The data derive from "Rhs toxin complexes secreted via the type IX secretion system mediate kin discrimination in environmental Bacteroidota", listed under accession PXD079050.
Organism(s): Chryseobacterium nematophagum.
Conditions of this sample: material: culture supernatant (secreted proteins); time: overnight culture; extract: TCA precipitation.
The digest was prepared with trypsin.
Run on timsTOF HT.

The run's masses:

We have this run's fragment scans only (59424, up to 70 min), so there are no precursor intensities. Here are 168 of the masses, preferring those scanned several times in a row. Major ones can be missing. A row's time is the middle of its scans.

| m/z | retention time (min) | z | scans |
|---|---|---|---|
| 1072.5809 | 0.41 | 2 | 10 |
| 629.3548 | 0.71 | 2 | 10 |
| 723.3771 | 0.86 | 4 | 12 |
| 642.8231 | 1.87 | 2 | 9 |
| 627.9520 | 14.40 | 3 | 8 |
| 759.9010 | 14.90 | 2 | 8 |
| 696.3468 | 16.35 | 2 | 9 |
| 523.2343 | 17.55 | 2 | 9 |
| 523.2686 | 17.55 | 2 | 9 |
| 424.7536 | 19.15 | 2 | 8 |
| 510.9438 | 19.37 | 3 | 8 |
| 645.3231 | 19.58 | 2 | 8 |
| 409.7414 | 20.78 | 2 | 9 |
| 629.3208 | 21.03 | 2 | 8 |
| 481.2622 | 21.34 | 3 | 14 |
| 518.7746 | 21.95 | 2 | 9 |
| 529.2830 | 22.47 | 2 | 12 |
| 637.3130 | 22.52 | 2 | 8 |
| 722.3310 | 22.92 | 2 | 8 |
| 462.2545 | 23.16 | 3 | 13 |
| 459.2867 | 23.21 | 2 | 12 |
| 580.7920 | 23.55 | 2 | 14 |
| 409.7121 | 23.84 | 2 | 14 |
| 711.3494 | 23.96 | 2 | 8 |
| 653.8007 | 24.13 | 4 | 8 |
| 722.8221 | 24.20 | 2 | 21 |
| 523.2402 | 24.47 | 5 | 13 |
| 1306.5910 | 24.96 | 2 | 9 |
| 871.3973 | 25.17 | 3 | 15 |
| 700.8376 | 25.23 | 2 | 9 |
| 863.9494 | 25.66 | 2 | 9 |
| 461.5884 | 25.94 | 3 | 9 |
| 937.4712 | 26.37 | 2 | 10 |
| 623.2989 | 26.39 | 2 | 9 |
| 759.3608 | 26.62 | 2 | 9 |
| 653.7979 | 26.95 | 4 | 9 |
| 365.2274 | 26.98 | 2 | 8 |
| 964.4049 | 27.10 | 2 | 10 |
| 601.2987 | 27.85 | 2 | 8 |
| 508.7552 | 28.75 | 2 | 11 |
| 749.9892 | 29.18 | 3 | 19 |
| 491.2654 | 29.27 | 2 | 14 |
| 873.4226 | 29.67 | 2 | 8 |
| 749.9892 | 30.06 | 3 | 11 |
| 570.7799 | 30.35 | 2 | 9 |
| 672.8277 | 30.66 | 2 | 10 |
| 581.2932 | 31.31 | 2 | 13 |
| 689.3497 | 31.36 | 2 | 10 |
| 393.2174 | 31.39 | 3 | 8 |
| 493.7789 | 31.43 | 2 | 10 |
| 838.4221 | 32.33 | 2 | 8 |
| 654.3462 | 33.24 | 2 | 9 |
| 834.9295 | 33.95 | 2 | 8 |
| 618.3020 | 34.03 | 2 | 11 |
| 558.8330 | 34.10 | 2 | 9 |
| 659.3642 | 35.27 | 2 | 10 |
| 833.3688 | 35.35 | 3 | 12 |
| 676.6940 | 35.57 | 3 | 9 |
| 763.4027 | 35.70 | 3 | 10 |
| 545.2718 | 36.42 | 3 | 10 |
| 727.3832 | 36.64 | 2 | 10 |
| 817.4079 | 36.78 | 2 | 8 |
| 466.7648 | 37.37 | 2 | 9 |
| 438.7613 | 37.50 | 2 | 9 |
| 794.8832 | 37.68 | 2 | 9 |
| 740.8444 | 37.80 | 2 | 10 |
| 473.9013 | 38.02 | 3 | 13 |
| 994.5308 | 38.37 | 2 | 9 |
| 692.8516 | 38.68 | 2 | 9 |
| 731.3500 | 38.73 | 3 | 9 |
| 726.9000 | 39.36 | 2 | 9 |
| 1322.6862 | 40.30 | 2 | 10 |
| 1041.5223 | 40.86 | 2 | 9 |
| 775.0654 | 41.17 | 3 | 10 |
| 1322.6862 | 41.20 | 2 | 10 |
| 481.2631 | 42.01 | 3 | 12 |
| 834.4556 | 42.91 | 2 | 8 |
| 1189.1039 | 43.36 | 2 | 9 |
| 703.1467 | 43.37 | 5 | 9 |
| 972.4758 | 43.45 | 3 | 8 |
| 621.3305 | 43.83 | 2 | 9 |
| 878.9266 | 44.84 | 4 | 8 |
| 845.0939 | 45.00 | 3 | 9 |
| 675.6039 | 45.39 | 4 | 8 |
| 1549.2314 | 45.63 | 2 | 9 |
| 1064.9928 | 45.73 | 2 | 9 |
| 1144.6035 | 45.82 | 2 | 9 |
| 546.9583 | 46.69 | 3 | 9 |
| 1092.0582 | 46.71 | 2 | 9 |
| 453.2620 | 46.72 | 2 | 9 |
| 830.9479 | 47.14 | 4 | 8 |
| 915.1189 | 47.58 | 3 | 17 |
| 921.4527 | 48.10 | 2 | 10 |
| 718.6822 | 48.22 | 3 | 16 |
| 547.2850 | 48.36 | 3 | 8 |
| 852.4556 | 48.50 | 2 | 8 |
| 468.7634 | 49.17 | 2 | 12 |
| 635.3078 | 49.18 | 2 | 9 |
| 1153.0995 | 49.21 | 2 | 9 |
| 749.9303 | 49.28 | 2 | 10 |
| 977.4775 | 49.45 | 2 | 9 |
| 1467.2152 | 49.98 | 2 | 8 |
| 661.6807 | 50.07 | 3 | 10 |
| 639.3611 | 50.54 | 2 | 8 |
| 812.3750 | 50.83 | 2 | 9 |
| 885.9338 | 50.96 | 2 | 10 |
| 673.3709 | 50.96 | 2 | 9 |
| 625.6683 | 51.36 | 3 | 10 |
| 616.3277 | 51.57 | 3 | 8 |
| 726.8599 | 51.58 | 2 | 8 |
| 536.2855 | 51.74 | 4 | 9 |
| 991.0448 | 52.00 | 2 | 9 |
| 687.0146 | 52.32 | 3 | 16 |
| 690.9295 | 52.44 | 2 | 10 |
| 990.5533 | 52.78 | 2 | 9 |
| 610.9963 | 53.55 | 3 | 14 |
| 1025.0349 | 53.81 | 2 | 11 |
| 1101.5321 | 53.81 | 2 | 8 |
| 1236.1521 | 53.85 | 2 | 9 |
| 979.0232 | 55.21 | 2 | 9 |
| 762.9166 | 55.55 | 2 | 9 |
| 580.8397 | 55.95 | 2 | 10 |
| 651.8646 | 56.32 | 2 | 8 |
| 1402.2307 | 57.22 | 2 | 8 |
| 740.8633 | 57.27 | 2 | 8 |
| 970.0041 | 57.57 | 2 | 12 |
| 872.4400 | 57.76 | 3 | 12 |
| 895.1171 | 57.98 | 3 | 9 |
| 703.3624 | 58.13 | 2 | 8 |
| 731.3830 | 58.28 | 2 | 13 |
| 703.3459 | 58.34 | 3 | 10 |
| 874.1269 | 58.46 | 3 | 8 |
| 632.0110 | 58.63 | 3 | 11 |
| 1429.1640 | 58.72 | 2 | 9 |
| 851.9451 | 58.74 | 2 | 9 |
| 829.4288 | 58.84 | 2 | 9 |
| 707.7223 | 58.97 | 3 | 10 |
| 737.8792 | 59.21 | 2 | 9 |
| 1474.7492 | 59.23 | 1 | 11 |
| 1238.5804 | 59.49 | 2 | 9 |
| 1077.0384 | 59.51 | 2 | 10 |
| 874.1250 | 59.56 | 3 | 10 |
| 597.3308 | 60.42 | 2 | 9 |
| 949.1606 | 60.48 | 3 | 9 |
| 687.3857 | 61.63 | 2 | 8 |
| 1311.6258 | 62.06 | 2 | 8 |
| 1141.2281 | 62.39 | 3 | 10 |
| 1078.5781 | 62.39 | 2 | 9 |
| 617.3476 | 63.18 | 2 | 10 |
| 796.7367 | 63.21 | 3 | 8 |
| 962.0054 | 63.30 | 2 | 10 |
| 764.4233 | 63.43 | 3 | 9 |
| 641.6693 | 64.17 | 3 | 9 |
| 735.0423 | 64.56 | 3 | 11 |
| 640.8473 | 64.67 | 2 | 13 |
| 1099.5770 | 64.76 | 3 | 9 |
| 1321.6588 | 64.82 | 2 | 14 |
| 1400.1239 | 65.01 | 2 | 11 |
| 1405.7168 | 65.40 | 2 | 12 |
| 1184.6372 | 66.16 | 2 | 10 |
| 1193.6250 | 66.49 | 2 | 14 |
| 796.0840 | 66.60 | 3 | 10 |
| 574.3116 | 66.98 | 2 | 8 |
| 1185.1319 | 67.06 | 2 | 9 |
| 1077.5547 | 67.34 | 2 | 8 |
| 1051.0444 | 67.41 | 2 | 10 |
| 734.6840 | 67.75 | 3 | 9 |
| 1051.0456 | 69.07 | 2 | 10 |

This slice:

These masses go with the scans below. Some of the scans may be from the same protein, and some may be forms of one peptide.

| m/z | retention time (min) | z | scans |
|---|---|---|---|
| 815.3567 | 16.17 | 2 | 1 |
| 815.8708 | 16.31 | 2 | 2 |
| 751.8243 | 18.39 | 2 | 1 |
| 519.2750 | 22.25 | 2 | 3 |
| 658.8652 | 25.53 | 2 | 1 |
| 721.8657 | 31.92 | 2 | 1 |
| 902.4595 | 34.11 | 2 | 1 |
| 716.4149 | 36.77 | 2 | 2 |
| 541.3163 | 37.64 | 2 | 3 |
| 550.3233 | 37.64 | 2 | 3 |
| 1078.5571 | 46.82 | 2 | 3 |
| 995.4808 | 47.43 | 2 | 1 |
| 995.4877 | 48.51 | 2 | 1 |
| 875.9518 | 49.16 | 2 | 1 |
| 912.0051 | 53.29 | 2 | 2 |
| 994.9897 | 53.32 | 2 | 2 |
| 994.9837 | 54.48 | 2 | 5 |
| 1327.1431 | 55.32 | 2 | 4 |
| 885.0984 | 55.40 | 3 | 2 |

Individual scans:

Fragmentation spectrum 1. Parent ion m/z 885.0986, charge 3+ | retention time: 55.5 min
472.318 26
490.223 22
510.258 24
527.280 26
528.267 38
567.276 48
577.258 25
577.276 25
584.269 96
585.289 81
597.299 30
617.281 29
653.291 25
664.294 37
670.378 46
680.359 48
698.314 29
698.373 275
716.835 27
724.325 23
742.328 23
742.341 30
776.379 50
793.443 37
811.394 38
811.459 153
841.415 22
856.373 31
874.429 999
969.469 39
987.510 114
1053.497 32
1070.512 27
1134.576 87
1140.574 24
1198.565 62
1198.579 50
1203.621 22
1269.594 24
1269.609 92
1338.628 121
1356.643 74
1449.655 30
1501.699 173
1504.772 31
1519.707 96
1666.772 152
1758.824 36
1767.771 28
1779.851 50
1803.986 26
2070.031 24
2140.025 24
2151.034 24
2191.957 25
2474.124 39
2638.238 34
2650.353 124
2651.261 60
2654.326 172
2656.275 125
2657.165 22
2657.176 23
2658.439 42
Labelled peaks: 490.223 (y4), 577.258 (y5 +S), 664.294 (y6 +S), 874.429 (y8 +PL), 987.510 (y9 +I), 1134.576 (y10 +F), 2070.031 (y21), 1140.574 (y23 2+ +PI), 584.269 (b6), 742.341 (b8 +SA), 856.373 (b10 +GG), 969.469 (b11 +I), 1070.512 (b12 +T), 1198.565 (b14 +AG), 1269.609 (b15 +A), 1356.643 (b16 +S), 1519.707 (b17 +Y), 1666.772 (b18 +F), 1779.851 (b19 +I), 653.291 (b7-H2O), 724.325 (b8-H2O), 1053.497 (b12-NH3), 1338.628 (b16-H2O), 1501.699 (b17-H2O)
Leading candidate: DSNGPISAGGITAGASYFIPLSSEGER
Confidence: near certain

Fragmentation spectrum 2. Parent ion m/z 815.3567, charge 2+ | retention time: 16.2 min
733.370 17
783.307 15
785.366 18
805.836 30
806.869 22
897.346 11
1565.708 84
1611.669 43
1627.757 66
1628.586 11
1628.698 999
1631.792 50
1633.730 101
Labelled peaks: 733.370 (y6), 783.307 (b10), 897.346 (b11 +N)
Leading candidate: [-17.0265]-QGGGSGGGNQNPADM[+15.9949]RK
Confidence: toss-up

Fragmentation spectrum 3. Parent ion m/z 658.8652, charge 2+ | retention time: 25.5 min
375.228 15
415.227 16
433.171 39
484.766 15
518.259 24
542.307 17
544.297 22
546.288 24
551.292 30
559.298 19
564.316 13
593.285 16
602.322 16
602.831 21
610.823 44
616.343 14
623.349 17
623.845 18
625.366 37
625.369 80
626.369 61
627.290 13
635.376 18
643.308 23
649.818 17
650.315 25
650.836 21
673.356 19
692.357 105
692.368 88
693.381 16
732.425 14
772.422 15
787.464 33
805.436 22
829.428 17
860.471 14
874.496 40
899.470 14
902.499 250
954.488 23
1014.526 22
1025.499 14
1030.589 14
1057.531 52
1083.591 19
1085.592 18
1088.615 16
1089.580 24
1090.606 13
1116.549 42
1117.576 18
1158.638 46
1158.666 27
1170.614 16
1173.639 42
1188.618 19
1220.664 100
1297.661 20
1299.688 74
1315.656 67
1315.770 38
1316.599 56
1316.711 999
Labelled peaks: 375.228 (y3 +DIK), 692.357 (y6 +PGY), 805.436 (y7 +I), 902.499 (y8 +P), 1030.589 (y9 +K), 1158.638 (y11 +AG), 623.349 (y12 2+ +S), 415.227 (b5), 625.366 (b7 +PI), 1057.531 (b11), 1170.614 (b12 +I), 1316.711 (parent), 623.845 (y12 2+ isotope)
Leading candidate: ASAGKPIPGYDIK
Confidence: near certain

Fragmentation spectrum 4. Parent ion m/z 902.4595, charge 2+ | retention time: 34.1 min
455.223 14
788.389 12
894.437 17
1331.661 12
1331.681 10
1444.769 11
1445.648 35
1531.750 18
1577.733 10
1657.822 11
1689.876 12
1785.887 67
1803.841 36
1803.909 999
Labelled peaks: 1331.681 (y11), 1444.769 (y12 +I), 1689.876 (y15 +GST), 1445.648 (b13), 1657.822 (b15 +IV), 455.223 (b5-H2O), 1803.909 (parent)
Leading candidate: NGSTISEENLERDIVK
Confidence: very likely

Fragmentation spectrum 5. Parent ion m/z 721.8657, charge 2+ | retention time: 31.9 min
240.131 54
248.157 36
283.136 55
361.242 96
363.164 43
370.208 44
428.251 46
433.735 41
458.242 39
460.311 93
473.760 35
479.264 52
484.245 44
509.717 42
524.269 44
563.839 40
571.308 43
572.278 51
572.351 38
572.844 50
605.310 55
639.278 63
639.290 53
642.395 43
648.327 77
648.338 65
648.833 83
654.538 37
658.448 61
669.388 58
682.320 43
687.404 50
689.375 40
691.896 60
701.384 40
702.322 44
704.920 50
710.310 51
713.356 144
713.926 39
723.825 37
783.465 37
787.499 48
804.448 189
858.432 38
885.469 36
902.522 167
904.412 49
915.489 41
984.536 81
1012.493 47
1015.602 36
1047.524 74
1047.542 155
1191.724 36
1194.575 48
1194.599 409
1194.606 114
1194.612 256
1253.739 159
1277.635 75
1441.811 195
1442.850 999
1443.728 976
Labelled peaks: 605.310 (y5), 804.448 (y7 +AK), 1047.524 (y9 +NE), 524.269 (y9 2+), 1194.599 (y10 +F), 648.327 (y11 2+ +T), 639.278 (b5), 710.310 (b6 +A), 915.489 (y8-H2O), 458.242 (y8-H2O 2+), 1277.635 (y11-H2O), 682.320 (a6), 713.356 (parent-NH3 2+), 648.833 (y11 2+ isotope)
Leading candidate: FTFNEAKEEISK
Confidence: near certain

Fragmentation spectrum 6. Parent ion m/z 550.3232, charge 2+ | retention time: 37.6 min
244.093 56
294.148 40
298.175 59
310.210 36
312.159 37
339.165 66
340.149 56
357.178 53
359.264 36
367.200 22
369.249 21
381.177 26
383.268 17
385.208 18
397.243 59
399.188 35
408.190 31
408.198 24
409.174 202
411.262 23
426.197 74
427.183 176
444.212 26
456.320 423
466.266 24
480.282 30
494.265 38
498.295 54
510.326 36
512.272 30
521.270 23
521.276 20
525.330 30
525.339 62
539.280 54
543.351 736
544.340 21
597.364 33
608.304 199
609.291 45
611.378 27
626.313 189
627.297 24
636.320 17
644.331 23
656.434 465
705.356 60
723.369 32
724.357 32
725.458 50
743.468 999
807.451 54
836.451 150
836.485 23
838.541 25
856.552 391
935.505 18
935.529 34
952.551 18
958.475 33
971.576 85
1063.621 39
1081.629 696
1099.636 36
Labelled peaks: 359.264 (y3 +IVK), 456.320 (y4 +P), 543.351 (y5 +S), 656.434 (y6 +I), 743.468 (y7 +S), 856.552 (y8 +L), 971.576 (y9 +D), 244.093 (b2 +QD), 357.178 (b3 +L), 444.212 (b4 +S), 644.331 (b6 +IS), 525.339 (y5-H2O), 725.458 (y7-H2O), 838.541 (y8-H2O), 339.165 (b3-H2O), 340.149 (b3-NH3), 426.197 (b4-H2O), 427.183 (b4-NH3), 539.280 (b5-H2O), 626.313 (b6-H2O), 627.297 (b6-NH3), 723.369 (b7-H2O), 724.357 (b7-NH3), 836.451 (b8-H2O), 935.529 (b9-H2O), 1099.636 (parent), 298.175 (ISP internal), 385.208 (SISP internal), 397.243 (SPIV internal), 411.262 (ISPI internal)
Leading candidate: QDLSISPIVK
Confidence: near certain

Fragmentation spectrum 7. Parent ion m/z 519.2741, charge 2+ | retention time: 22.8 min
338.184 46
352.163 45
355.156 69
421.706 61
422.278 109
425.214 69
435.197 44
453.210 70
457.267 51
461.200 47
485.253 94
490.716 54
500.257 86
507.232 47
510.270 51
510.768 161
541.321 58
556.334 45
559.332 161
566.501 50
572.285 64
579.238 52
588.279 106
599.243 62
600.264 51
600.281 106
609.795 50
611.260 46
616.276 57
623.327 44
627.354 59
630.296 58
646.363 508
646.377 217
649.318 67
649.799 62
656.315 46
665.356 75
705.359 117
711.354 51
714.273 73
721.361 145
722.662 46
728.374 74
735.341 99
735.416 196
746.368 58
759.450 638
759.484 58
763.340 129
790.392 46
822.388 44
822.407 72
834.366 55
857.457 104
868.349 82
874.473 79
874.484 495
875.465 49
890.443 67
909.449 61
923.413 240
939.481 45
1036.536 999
Labelled peaks: 422.278 (y3 +FKK), 559.332 (y4 +H), 646.363 (y5 +S), 759.450 (y6 +L), 874.473 (y7 +D), 616.276 (b5), 763.340 (b6 +F), 541.321 (y4-H2O), 857.457 (y7-NH3), 461.200 (b4-H2O), 588.279 (a5), 735.341 (a6), 510.270 (parent-H2O 2+), 510.768 (parent-NH3 2+), 338.184 (LSH internal), 453.210 (DLSH internal), 485.253 (LSHF internal), 500.257 (SHFK internal)
Leading candidate: YDLSHFKK
Confidence: near certain

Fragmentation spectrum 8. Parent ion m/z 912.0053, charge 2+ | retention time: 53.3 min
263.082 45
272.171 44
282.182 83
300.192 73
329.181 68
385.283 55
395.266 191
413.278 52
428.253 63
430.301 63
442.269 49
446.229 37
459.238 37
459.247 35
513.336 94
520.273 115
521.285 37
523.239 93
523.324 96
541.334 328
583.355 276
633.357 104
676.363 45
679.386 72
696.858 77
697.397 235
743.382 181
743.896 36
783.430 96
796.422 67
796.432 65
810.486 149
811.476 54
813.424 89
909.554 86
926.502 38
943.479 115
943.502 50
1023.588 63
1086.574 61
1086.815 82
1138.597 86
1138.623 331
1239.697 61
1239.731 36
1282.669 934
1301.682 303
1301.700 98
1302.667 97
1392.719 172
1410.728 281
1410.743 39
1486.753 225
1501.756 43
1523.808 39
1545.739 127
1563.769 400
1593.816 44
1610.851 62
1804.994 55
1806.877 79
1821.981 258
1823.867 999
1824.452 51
Labelled peaks: 520.273 (y5), 633.357 (y6 +I), 796.422 (y7 +Y), 1282.669 (y11), 1410.728 (y12 +Q), 1523.808 (y13 +I), 1610.851 (y14 +S), 300.192 (b3 +VLS), 413.278 (b4 +I), 541.334 (b5 +Q), 1392.719 (y12-H2O), 696.858 (y12-H2O 2+), 1593.816 (y14-NH3), 282.182 (b3-H2O), 395.266 (b4-H2O), 523.324 (b5-H2O), 385.283 (a4), 513.336 (a5), 329.181 (SIQ internal), 442.269 (LSIQ internal)
Leading candidate: VLSIQPEIFYIQTGSK
Confidence: near certain

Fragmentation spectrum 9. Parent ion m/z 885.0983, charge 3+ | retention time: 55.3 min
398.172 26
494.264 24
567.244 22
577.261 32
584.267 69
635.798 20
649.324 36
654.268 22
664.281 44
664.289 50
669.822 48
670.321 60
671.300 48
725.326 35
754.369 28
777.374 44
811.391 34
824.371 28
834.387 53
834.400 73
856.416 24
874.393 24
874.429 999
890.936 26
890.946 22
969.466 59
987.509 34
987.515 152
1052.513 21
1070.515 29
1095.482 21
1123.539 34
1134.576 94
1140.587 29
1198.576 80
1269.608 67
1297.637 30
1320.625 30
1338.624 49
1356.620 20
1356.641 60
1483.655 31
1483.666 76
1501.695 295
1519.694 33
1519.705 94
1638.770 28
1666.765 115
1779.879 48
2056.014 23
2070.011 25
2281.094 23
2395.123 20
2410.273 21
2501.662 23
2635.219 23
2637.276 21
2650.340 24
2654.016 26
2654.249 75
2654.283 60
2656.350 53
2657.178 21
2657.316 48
Same precursor as scan 1 and at about the same time. Recurring here: scan 1's b19, y5, y6, y8, y9, y10, y21 and y23 2+.
Labelled peaks: 577.261 (y5), 664.289 (y6 +S), 777.374 (y7 +L), 874.429 (y8 +P), 987.509 (y9 +I), 494.264 (y9 2+), 1134.576 (y10 +F), 1297.637 (y11 +Y), 649.324 (y11 2+), 2070.011 (y21), 1140.587 (y23 2+ +PI), 584.267 (b6), 671.300 (b7 +S), 969.466 (b11), 1070.515 (b12 +T), 1198.576 (b14 +AG), 1269.608 (b15 +A), 1356.641 (b16 +S), 1519.705 (b17 +Y), 1666.765 (b18 +F), 1779.879 (b19 +I), 856.416 (y8-H2O), 834.400 (y16-NH3 2+), 890.946 (y17-NH3 2+), 567.244 (b6-NH3), 654.268 (b7-NH3), 1052.513 (b12-H2O), 1123.539 (b13-H2O), 1338.624 (b16-H2O), 1501.695 (b17-H2O), 1638.770 (a18), 398.172 (SYF internal)
Leading candidate: DSNGPISAGGITAGASYFIPLSSEGER
Confidence: near certain

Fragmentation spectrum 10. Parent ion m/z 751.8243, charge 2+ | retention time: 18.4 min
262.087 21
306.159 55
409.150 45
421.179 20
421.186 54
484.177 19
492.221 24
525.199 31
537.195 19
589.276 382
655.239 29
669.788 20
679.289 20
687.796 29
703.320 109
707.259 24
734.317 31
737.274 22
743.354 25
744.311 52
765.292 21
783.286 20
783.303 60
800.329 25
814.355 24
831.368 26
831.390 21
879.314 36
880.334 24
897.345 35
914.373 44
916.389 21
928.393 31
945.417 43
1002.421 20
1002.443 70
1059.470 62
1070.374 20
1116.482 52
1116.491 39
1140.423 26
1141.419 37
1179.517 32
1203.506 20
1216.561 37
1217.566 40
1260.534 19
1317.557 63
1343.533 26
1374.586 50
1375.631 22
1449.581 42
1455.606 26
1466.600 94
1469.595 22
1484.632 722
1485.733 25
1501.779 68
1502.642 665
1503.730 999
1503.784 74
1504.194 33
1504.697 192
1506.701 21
Labelled peaks: 306.159 (y2 +MR), 421.186 (y3 +D), 492.221 (y4 +A), 589.276 (y5 +P), 703.320 (y6 +N), 831.368 (y7 +Q), 945.417 (y8 +N), 1002.443 (y9 +G), 1059.470 (y10 +G), 1116.482 (y11 +G), 1203.506 (y12 +S), 1260.534 (y13 +G), 1317.557 (y14 +G), 1374.586 (y15 +G), 687.796 (y15 2+), 800.329 (b10), 914.373 (b11 +N), 814.355 (y7-NH3), 928.393 (y8-NH3), 679.289 (y15-NH3 2+), 484.177 (b7-NH3), 655.239 (b9-NH3), 783.303 (b10-NH3), 897.345 (b11-NH3), 1502.642 (parent)
Leading candidate: QGGGSGGGNQNPADMR
Confidence: near certain

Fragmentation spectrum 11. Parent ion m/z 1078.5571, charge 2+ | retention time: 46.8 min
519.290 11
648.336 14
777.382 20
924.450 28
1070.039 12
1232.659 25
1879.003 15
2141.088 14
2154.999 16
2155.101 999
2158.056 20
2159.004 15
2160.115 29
Labelled peaks: 1232.659 (y11), 1879.003 (y16), 519.290 (b4), 648.336 (b5 +E), 777.382 (b6 +E), 924.450 (b7 +F), 1070.039 (parent-NH3 2+)
Leading candidate: NYKIEEFPTLNQFGNTLK
Confidence: very likely

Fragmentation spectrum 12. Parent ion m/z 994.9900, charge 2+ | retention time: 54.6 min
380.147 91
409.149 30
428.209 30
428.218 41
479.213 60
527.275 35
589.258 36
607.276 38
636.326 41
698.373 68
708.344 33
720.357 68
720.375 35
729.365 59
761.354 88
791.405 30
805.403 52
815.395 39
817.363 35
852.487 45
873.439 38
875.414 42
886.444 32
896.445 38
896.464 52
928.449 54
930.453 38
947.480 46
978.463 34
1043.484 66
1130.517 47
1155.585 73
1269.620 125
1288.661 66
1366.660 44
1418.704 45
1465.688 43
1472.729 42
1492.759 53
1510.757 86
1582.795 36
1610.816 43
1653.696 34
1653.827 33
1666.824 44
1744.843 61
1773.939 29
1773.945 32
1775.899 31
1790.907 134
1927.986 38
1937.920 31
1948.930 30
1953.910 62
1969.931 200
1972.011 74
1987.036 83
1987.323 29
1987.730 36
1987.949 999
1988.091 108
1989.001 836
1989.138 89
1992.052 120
Labelled peaks: 928.449 (y7), 1155.585 (y9 +LN), 1269.620 (y10 +N), 1510.757 (y12 +QL), 380.147 (b3 +TDY), 479.213 (b4 +V), 607.276 (b5 +Q), 720.357 (b6 +L), 947.480 (b8 +NL), 1492.759 (y12-H2O), 589.258 (b5-H2O), 817.363 (b7-NH3), 930.453 (b8-NH3)
Leading candidate: TDYVQLNLNYQQQFSK
Confidence: very likely

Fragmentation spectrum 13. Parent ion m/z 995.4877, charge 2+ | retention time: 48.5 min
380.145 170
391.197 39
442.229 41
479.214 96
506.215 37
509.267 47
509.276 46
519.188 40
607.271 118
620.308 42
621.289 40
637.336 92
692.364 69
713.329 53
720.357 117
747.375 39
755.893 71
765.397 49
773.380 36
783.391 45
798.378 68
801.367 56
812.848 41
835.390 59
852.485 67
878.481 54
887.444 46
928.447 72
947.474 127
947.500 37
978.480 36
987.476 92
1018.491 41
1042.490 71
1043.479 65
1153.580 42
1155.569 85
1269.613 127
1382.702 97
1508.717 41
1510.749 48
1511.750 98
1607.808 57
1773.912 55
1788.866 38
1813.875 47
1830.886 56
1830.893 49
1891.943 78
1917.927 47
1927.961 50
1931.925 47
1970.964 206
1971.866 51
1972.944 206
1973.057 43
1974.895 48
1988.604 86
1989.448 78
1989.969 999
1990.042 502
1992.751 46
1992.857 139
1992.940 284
Labelled peaks: 509.276 (y4), 637.336 (y5 +Q), 765.397 (y6 +Q), 928.447 (y7 +Y), 1042.490 (y8 +N), 1155.569 (y9 +L), 1269.613 (y10 +N), 1382.702 (y11 +L), 1510.749 (y12 +Q), 755.893 (y12 2+), 380.145 (b3 +TDY), 479.214 (b4 +V), 607.271 (b5 +Q), 720.357 (b6 +L), 947.474 (b8 +NL), 620.308 (y5-NH3), 747.375 (y6-H2O), 692.364 (a6), 391.197 (YVQ internal), 1511.750 (y12 isotope)
Leading candidate: TDYVQLNLNYQQQFSK picked at isotope +1
Confidence: very likely

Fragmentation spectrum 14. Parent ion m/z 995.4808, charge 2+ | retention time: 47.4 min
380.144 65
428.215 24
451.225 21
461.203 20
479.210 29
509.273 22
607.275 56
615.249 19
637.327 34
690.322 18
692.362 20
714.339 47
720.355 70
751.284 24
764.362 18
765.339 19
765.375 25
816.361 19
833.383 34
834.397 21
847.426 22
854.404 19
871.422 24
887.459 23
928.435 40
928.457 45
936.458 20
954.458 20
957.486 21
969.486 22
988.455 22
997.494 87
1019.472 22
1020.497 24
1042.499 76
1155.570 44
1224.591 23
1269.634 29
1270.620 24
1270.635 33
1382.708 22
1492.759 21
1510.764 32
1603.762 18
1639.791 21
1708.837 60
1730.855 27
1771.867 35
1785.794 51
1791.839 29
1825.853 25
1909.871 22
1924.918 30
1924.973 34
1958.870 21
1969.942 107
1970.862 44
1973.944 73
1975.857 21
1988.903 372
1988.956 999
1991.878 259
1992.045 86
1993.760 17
Labelled peaks: 509.273 (y4), 637.327 (y5 +Q), 765.375 (y6 +Q), 928.457 (y7 +Y), 1042.499 (y8 +N), 1155.570 (y9 +L), 1269.634 (y10 +N), 1382.708 (y11 +L), 1510.764 (y12 +Q), 380.144 (b3 +TDY), 479.210 (b4 +V), 607.275 (b5 +Q), 720.355 (b6 +L), 834.397 (b7 +N), 1224.591 (b10 +LNY), 1492.759 (y12-H2O), 461.203 (b4-H2O), 1825.853 (b15-NH3), 692.362 (a6), 1270.635 (y10 isotope)
Leading candidate: TDYVQLNLNYQQQFSK picked at isotope +1
Confidence: very likely

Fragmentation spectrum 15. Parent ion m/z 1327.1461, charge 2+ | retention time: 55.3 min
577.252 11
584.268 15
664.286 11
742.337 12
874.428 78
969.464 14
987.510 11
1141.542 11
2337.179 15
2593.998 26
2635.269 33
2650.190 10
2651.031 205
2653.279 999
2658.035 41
Same neutral mass as scan 1, in a different charge state and at about the same time. The peaks in common include that scan's b6, b8, b11, y5, y6, y8 and y9.
Labelled peaks: 577.252 (y5), 664.286 (y6 +S), 874.428 (y8 +PL), 987.510 (y9 +I), 2337.179 (y24), 584.268 (b6), 742.337 (b8 +SA), 969.464 (b11 +GGI), 1141.542 (b13 +TA), 2653.279 (parent)
Leading candidate: DSNGPISAGGITAGASYFIPLSSEGER
Confidence: very likely

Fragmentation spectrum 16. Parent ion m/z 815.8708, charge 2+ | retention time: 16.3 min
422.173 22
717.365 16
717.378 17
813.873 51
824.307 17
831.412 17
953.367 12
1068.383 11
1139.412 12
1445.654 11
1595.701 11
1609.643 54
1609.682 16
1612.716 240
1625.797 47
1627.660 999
Relative to scan 10, this peptide measures about 128.09 Da heavier. Shifted by that mass: scan 10's y5 to 717.378 (y6 here), y6 to 831.412 (y7 here), y14 to 1445.654 (y15 here).
Labelled peaks: 717.378 (y6), 831.412 (y7 +N), 1445.654 (y15)
Leading candidate: QGGGSGGGNQNPADMRK
Confidence: toss-up

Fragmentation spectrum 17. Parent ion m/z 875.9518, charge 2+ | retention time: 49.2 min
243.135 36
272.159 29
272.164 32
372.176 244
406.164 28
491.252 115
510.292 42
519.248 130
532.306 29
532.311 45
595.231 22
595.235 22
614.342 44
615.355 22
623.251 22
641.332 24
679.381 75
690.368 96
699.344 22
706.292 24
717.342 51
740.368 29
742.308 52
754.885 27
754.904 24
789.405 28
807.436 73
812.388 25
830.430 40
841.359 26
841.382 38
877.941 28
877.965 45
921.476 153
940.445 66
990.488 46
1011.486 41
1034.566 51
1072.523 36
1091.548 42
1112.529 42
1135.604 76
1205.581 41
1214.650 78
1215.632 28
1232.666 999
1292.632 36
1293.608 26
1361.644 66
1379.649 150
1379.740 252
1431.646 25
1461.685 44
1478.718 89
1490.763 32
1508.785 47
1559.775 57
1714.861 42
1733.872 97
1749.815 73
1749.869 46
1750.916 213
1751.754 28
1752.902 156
Compared with scan 11, the neutral mass is about 405.21 Da lighter. Recurring here: that scan's y11. Moved by the same mass: scan 11's b6 to 372.176 (b3 here), b7 to 519.248 (b4 here).
Labelled peaks: 532.311 (y5), 679.381 (y6 +F), 807.436 (y7 +Q), 921.476 (y8 +N), 1034.566 (y9 +L), 1135.604 (y10 +T), 1232.666 (y11 +P), 1379.740 (y12 +F), 690.368 (y12 2+), 1508.785 (y13 +E), 754.885 (y13 2+), 243.135 (b2 +IE), 372.176 (b3 +E), 519.248 (b4 +F), 717.342 (b6 +PT), 830.430 (b7 +L), 1072.523 (b9 +NQ), 1214.650 (y11-H2O), 1215.632 (y11-NH3), 1490.763 (y13-H2O), 699.344 (b6-H2O), 491.252 (a4), 406.164 (EEF internal)
Leading candidate: IEEFPTLNQFGNTLK
Confidence: near certain
Likely interfering peptide: ASYTSMTAVVFSDDMK [z=2] - 595.235 (y5), 742.308 (b7), 841.382 (y7), 940.445 (y8), 1011.486 (b10), 1112.529 (y10), 1431.646 (y13)

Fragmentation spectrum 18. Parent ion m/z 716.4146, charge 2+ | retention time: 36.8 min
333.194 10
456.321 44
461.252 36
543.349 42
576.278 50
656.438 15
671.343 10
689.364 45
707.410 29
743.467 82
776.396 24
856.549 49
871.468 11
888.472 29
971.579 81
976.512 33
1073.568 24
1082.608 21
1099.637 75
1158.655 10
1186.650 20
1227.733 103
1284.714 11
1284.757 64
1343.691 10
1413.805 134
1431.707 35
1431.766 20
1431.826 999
Compared with scan 6, this peptide measures about 332.18 Da heavier. Recurring here: that scan's y4, y5, y6, y7, y8 and y9. Moved by the same mass: scan 6's b2 to 576.278 (b5 here), b3 to 689.364 (b6 here), b4 to 776.396 (b7 here), b6 to 976.512 (b9 here).
Labelled peaks: 456.321 (y4), 543.349 (y5 +S), 656.438 (y6 +I), 743.467 (y7 +S), 856.549 (y8 +L), 971.579 (y9 +D), 1099.637 (y10 +Q), 1227.733 (y11 +K), 1284.757 (y12 +G), 333.194 (b3 +FGK), 461.252 (b4 +Q), 576.278 (b5 +D), 689.364 (b6 +L), 776.396 (b7 +S), 976.512 (b9 +IS), 1073.568 (b10 +P), 1186.650 (b11 +I), 1082.608 (y10-NH3), 871.468 (b8-H2O), 1158.655 (a11), 707.410 (parent-H2O 2+), 1431.826 (parent)
Leading candidate: FGKQDLSISPIVK
Confidence: near certain

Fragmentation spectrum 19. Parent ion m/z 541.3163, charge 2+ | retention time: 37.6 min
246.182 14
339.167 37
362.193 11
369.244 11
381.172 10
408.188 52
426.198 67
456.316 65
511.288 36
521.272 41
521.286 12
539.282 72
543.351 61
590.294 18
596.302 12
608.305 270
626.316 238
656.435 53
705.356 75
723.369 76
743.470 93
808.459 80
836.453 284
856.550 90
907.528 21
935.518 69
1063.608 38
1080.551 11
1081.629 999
Relative to scan 6, the neutral mass is about 18.01 Da lighter. The peaks in common include scan 6's y4, y5, y6, y7 and y8. Shifted by that mass: that scan's b3 to 339.167, b4 to 426.198, b6 to 626.316.
Labelled peaks: 246.182 (y2 +VK), 456.316 (y4 +PI), 543.351 (y5 +S), 656.435 (y6 +I), 743.470 (y7 +S), 856.550 (y8 +L), 339.167 (b3 +QD[-18.0106]L), 426.198 (b4 +S), 539.282 (b5 +I), 626.316 (b6 +S), 723.369 (b7 +P), 836.453 (b8 +I), 935.518 (b9 +V), 408.188 (b4-H2O), 521.272 (b5-H2O), 608.305 (b6-H2O), 705.356 (b7-H2O), 511.288 (a5), 808.459 (a8), 907.528 (a9), 1081.629 (parent)
Leading candidate: QD[-18.0106]LSISPIVK
Confidence: very likely

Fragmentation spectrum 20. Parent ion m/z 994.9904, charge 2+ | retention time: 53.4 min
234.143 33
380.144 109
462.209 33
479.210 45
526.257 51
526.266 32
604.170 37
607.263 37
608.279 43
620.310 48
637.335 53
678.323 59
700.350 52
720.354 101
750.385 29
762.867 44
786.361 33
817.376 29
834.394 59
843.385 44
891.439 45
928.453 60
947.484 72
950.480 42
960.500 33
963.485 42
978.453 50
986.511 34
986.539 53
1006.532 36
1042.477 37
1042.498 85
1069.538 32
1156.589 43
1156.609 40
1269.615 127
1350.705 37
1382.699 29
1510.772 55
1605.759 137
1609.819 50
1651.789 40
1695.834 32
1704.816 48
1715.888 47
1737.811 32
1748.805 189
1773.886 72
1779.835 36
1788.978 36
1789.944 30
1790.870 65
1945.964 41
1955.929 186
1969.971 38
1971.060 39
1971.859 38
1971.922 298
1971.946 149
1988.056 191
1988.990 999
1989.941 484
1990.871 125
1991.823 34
The same precursor as scan 12. The peaks in common include scan 12's b3, b4, b5, b6, b8, y7, y10 and y12.
Labelled peaks: 234.143 (y2 +SK), 637.335 (y5 +QQF), 928.453 (y7 +YQ), 1042.498 (y8 +N), 1269.615 (y10 +NL), 1382.699 (y11 +L), 1510.772 (y12 +Q), 1609.819 (y13 +V), 380.144 (b3 +TDY), 479.210 (b4 +V), 607.263 (b5 +Q), 720.354 (b6 +L), 834.394 (b7 +N), 947.484 (b8 +L), 620.310 (y5-NH3), 817.376 (b7-NH3), 1737.811 (b14-H2O)
Leading candidate: TDYVQLNLNYQQQFSK
Confidence: near certain

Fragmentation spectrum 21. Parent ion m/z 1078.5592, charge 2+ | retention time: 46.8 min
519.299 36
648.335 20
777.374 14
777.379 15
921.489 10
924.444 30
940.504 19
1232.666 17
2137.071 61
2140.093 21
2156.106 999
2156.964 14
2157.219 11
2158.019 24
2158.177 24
The same precursor as scan 11 and at about the same time. Recurring here: that scan's b4, b5, b6, b7 and y11.
Labelled peaks: 921.489 (y8), 1232.666 (y11 +PTL), 519.299 (b4), 648.335 (b5 +E), 777.379 (b6 +E), 924.444 (b7 +F), 2156.106 (parent)
Leading candidate: NYKIEEFPTLNQFGNTLK
Confidence: very likely

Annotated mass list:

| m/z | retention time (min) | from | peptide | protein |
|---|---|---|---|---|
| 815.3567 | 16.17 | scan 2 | [-17.0265]-QGGGSGGGNQNPADM[+15.9949]RK (uncertain) | GLPGLI family protein (A0A3M7LFR4), if the peptide is right |
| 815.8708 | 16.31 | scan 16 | QGGGSGGGNQNPADMRK (uncertain) | GLPGLI family protein (A0A3M7LFR4), if the peptide is right |
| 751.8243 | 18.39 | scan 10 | QGGGSGGGNQNPADMR | GLPGLI family protein (A0A3M7LFR4) |
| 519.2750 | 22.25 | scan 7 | YDLSHFKK | prpE |
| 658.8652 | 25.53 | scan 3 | ASAGKPIPGYDIK | prpE |
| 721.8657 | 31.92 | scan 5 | FTFNEAKEEISK | prpE |
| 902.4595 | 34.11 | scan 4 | NGSTISEENLERDIVK | prpE |
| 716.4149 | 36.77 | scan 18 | FGKQDLSISPIVK | Type IX secretion system membrane protein PorP/SprF (A0A3M7LFM6) |
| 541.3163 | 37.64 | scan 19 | QD[-18.0106]LSISPIVK | Type IX secretion system membrane protein PorP/SprF (A0A3M7LFM6) |
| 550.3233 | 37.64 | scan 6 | QDLSISPIVK | Type IX secretion system membrane protein PorP/SprF (A0A3M7LFM6) |
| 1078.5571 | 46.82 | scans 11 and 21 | NYKIEEFPTLNQFGNTLK | GLPGLI family protein (A0A3M7LFR4) |
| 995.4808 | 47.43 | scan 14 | TDYVQLNLNYQQQFSK picked at isotope +1 | Type IX secretion system membrane protein PorP/SprF (A0A3M7LFM6) |
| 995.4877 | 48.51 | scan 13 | TDYVQLNLNYQQQFSK picked at isotope +1 | Type IX secretion system membrane protein PorP/SprF (A0A3M7LFM6) |
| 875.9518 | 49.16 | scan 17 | IEEFPTLNQFGNTLK | GLPGLI family protein (A0A3M7LFR4) |
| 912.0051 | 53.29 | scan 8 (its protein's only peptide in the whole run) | VLSIQPEIFYIQTGSK | PorT family protein (A0A3M7LE27) (rests on one peptide) |
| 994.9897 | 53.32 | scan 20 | TDYVQLNLNYQQQFSK | Type IX secretion system membrane protein PorP/SprF (A0A3M7LFM6) |
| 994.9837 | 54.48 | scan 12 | TDYVQLNLNYQQQFSK | Type IX secretion system membrane protein PorP/SprF (A0A3M7LFM6) |
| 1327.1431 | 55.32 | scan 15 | DSNGPISAGGITAGASYFIPLSSEGER | Type IX secretion system membrane protein PorP/SprF (A0A3M7LFM6) |
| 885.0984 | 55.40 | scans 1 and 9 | DSNGPISAGGITAGASYFIPLSSEGER | Type IX secretion system membrane protein PorP/SprF (A0A3M7LFM6) |

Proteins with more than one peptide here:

- Scans 1, 6, 9, 12, 13, 14, 15, 18, 19 and 20: 4 peptides of Type IX secretion system membrane protein PorP/SprF (D1632_05115, A0A3M7LFM6). These scans cover residues 45-60, 89-115 and 257-269 of its 315 residues.
- Scans 3, 4, 5 and 7: 4 peptides of Propionyl-CoA synthetase (prpE, A0A3M7LC65). These scans cover residues 85-96, 354-361, 413-425 and 546-561 of its 628 residues.
- Scans 10, 11, 17 and 21: 3 peptides of GLPGLI family protein (D1632_02695, A0A3M7LFR4). These scans cover residues 192-209 and 252-267 of its 288 residues. Scans 2 and 16 may belong here too.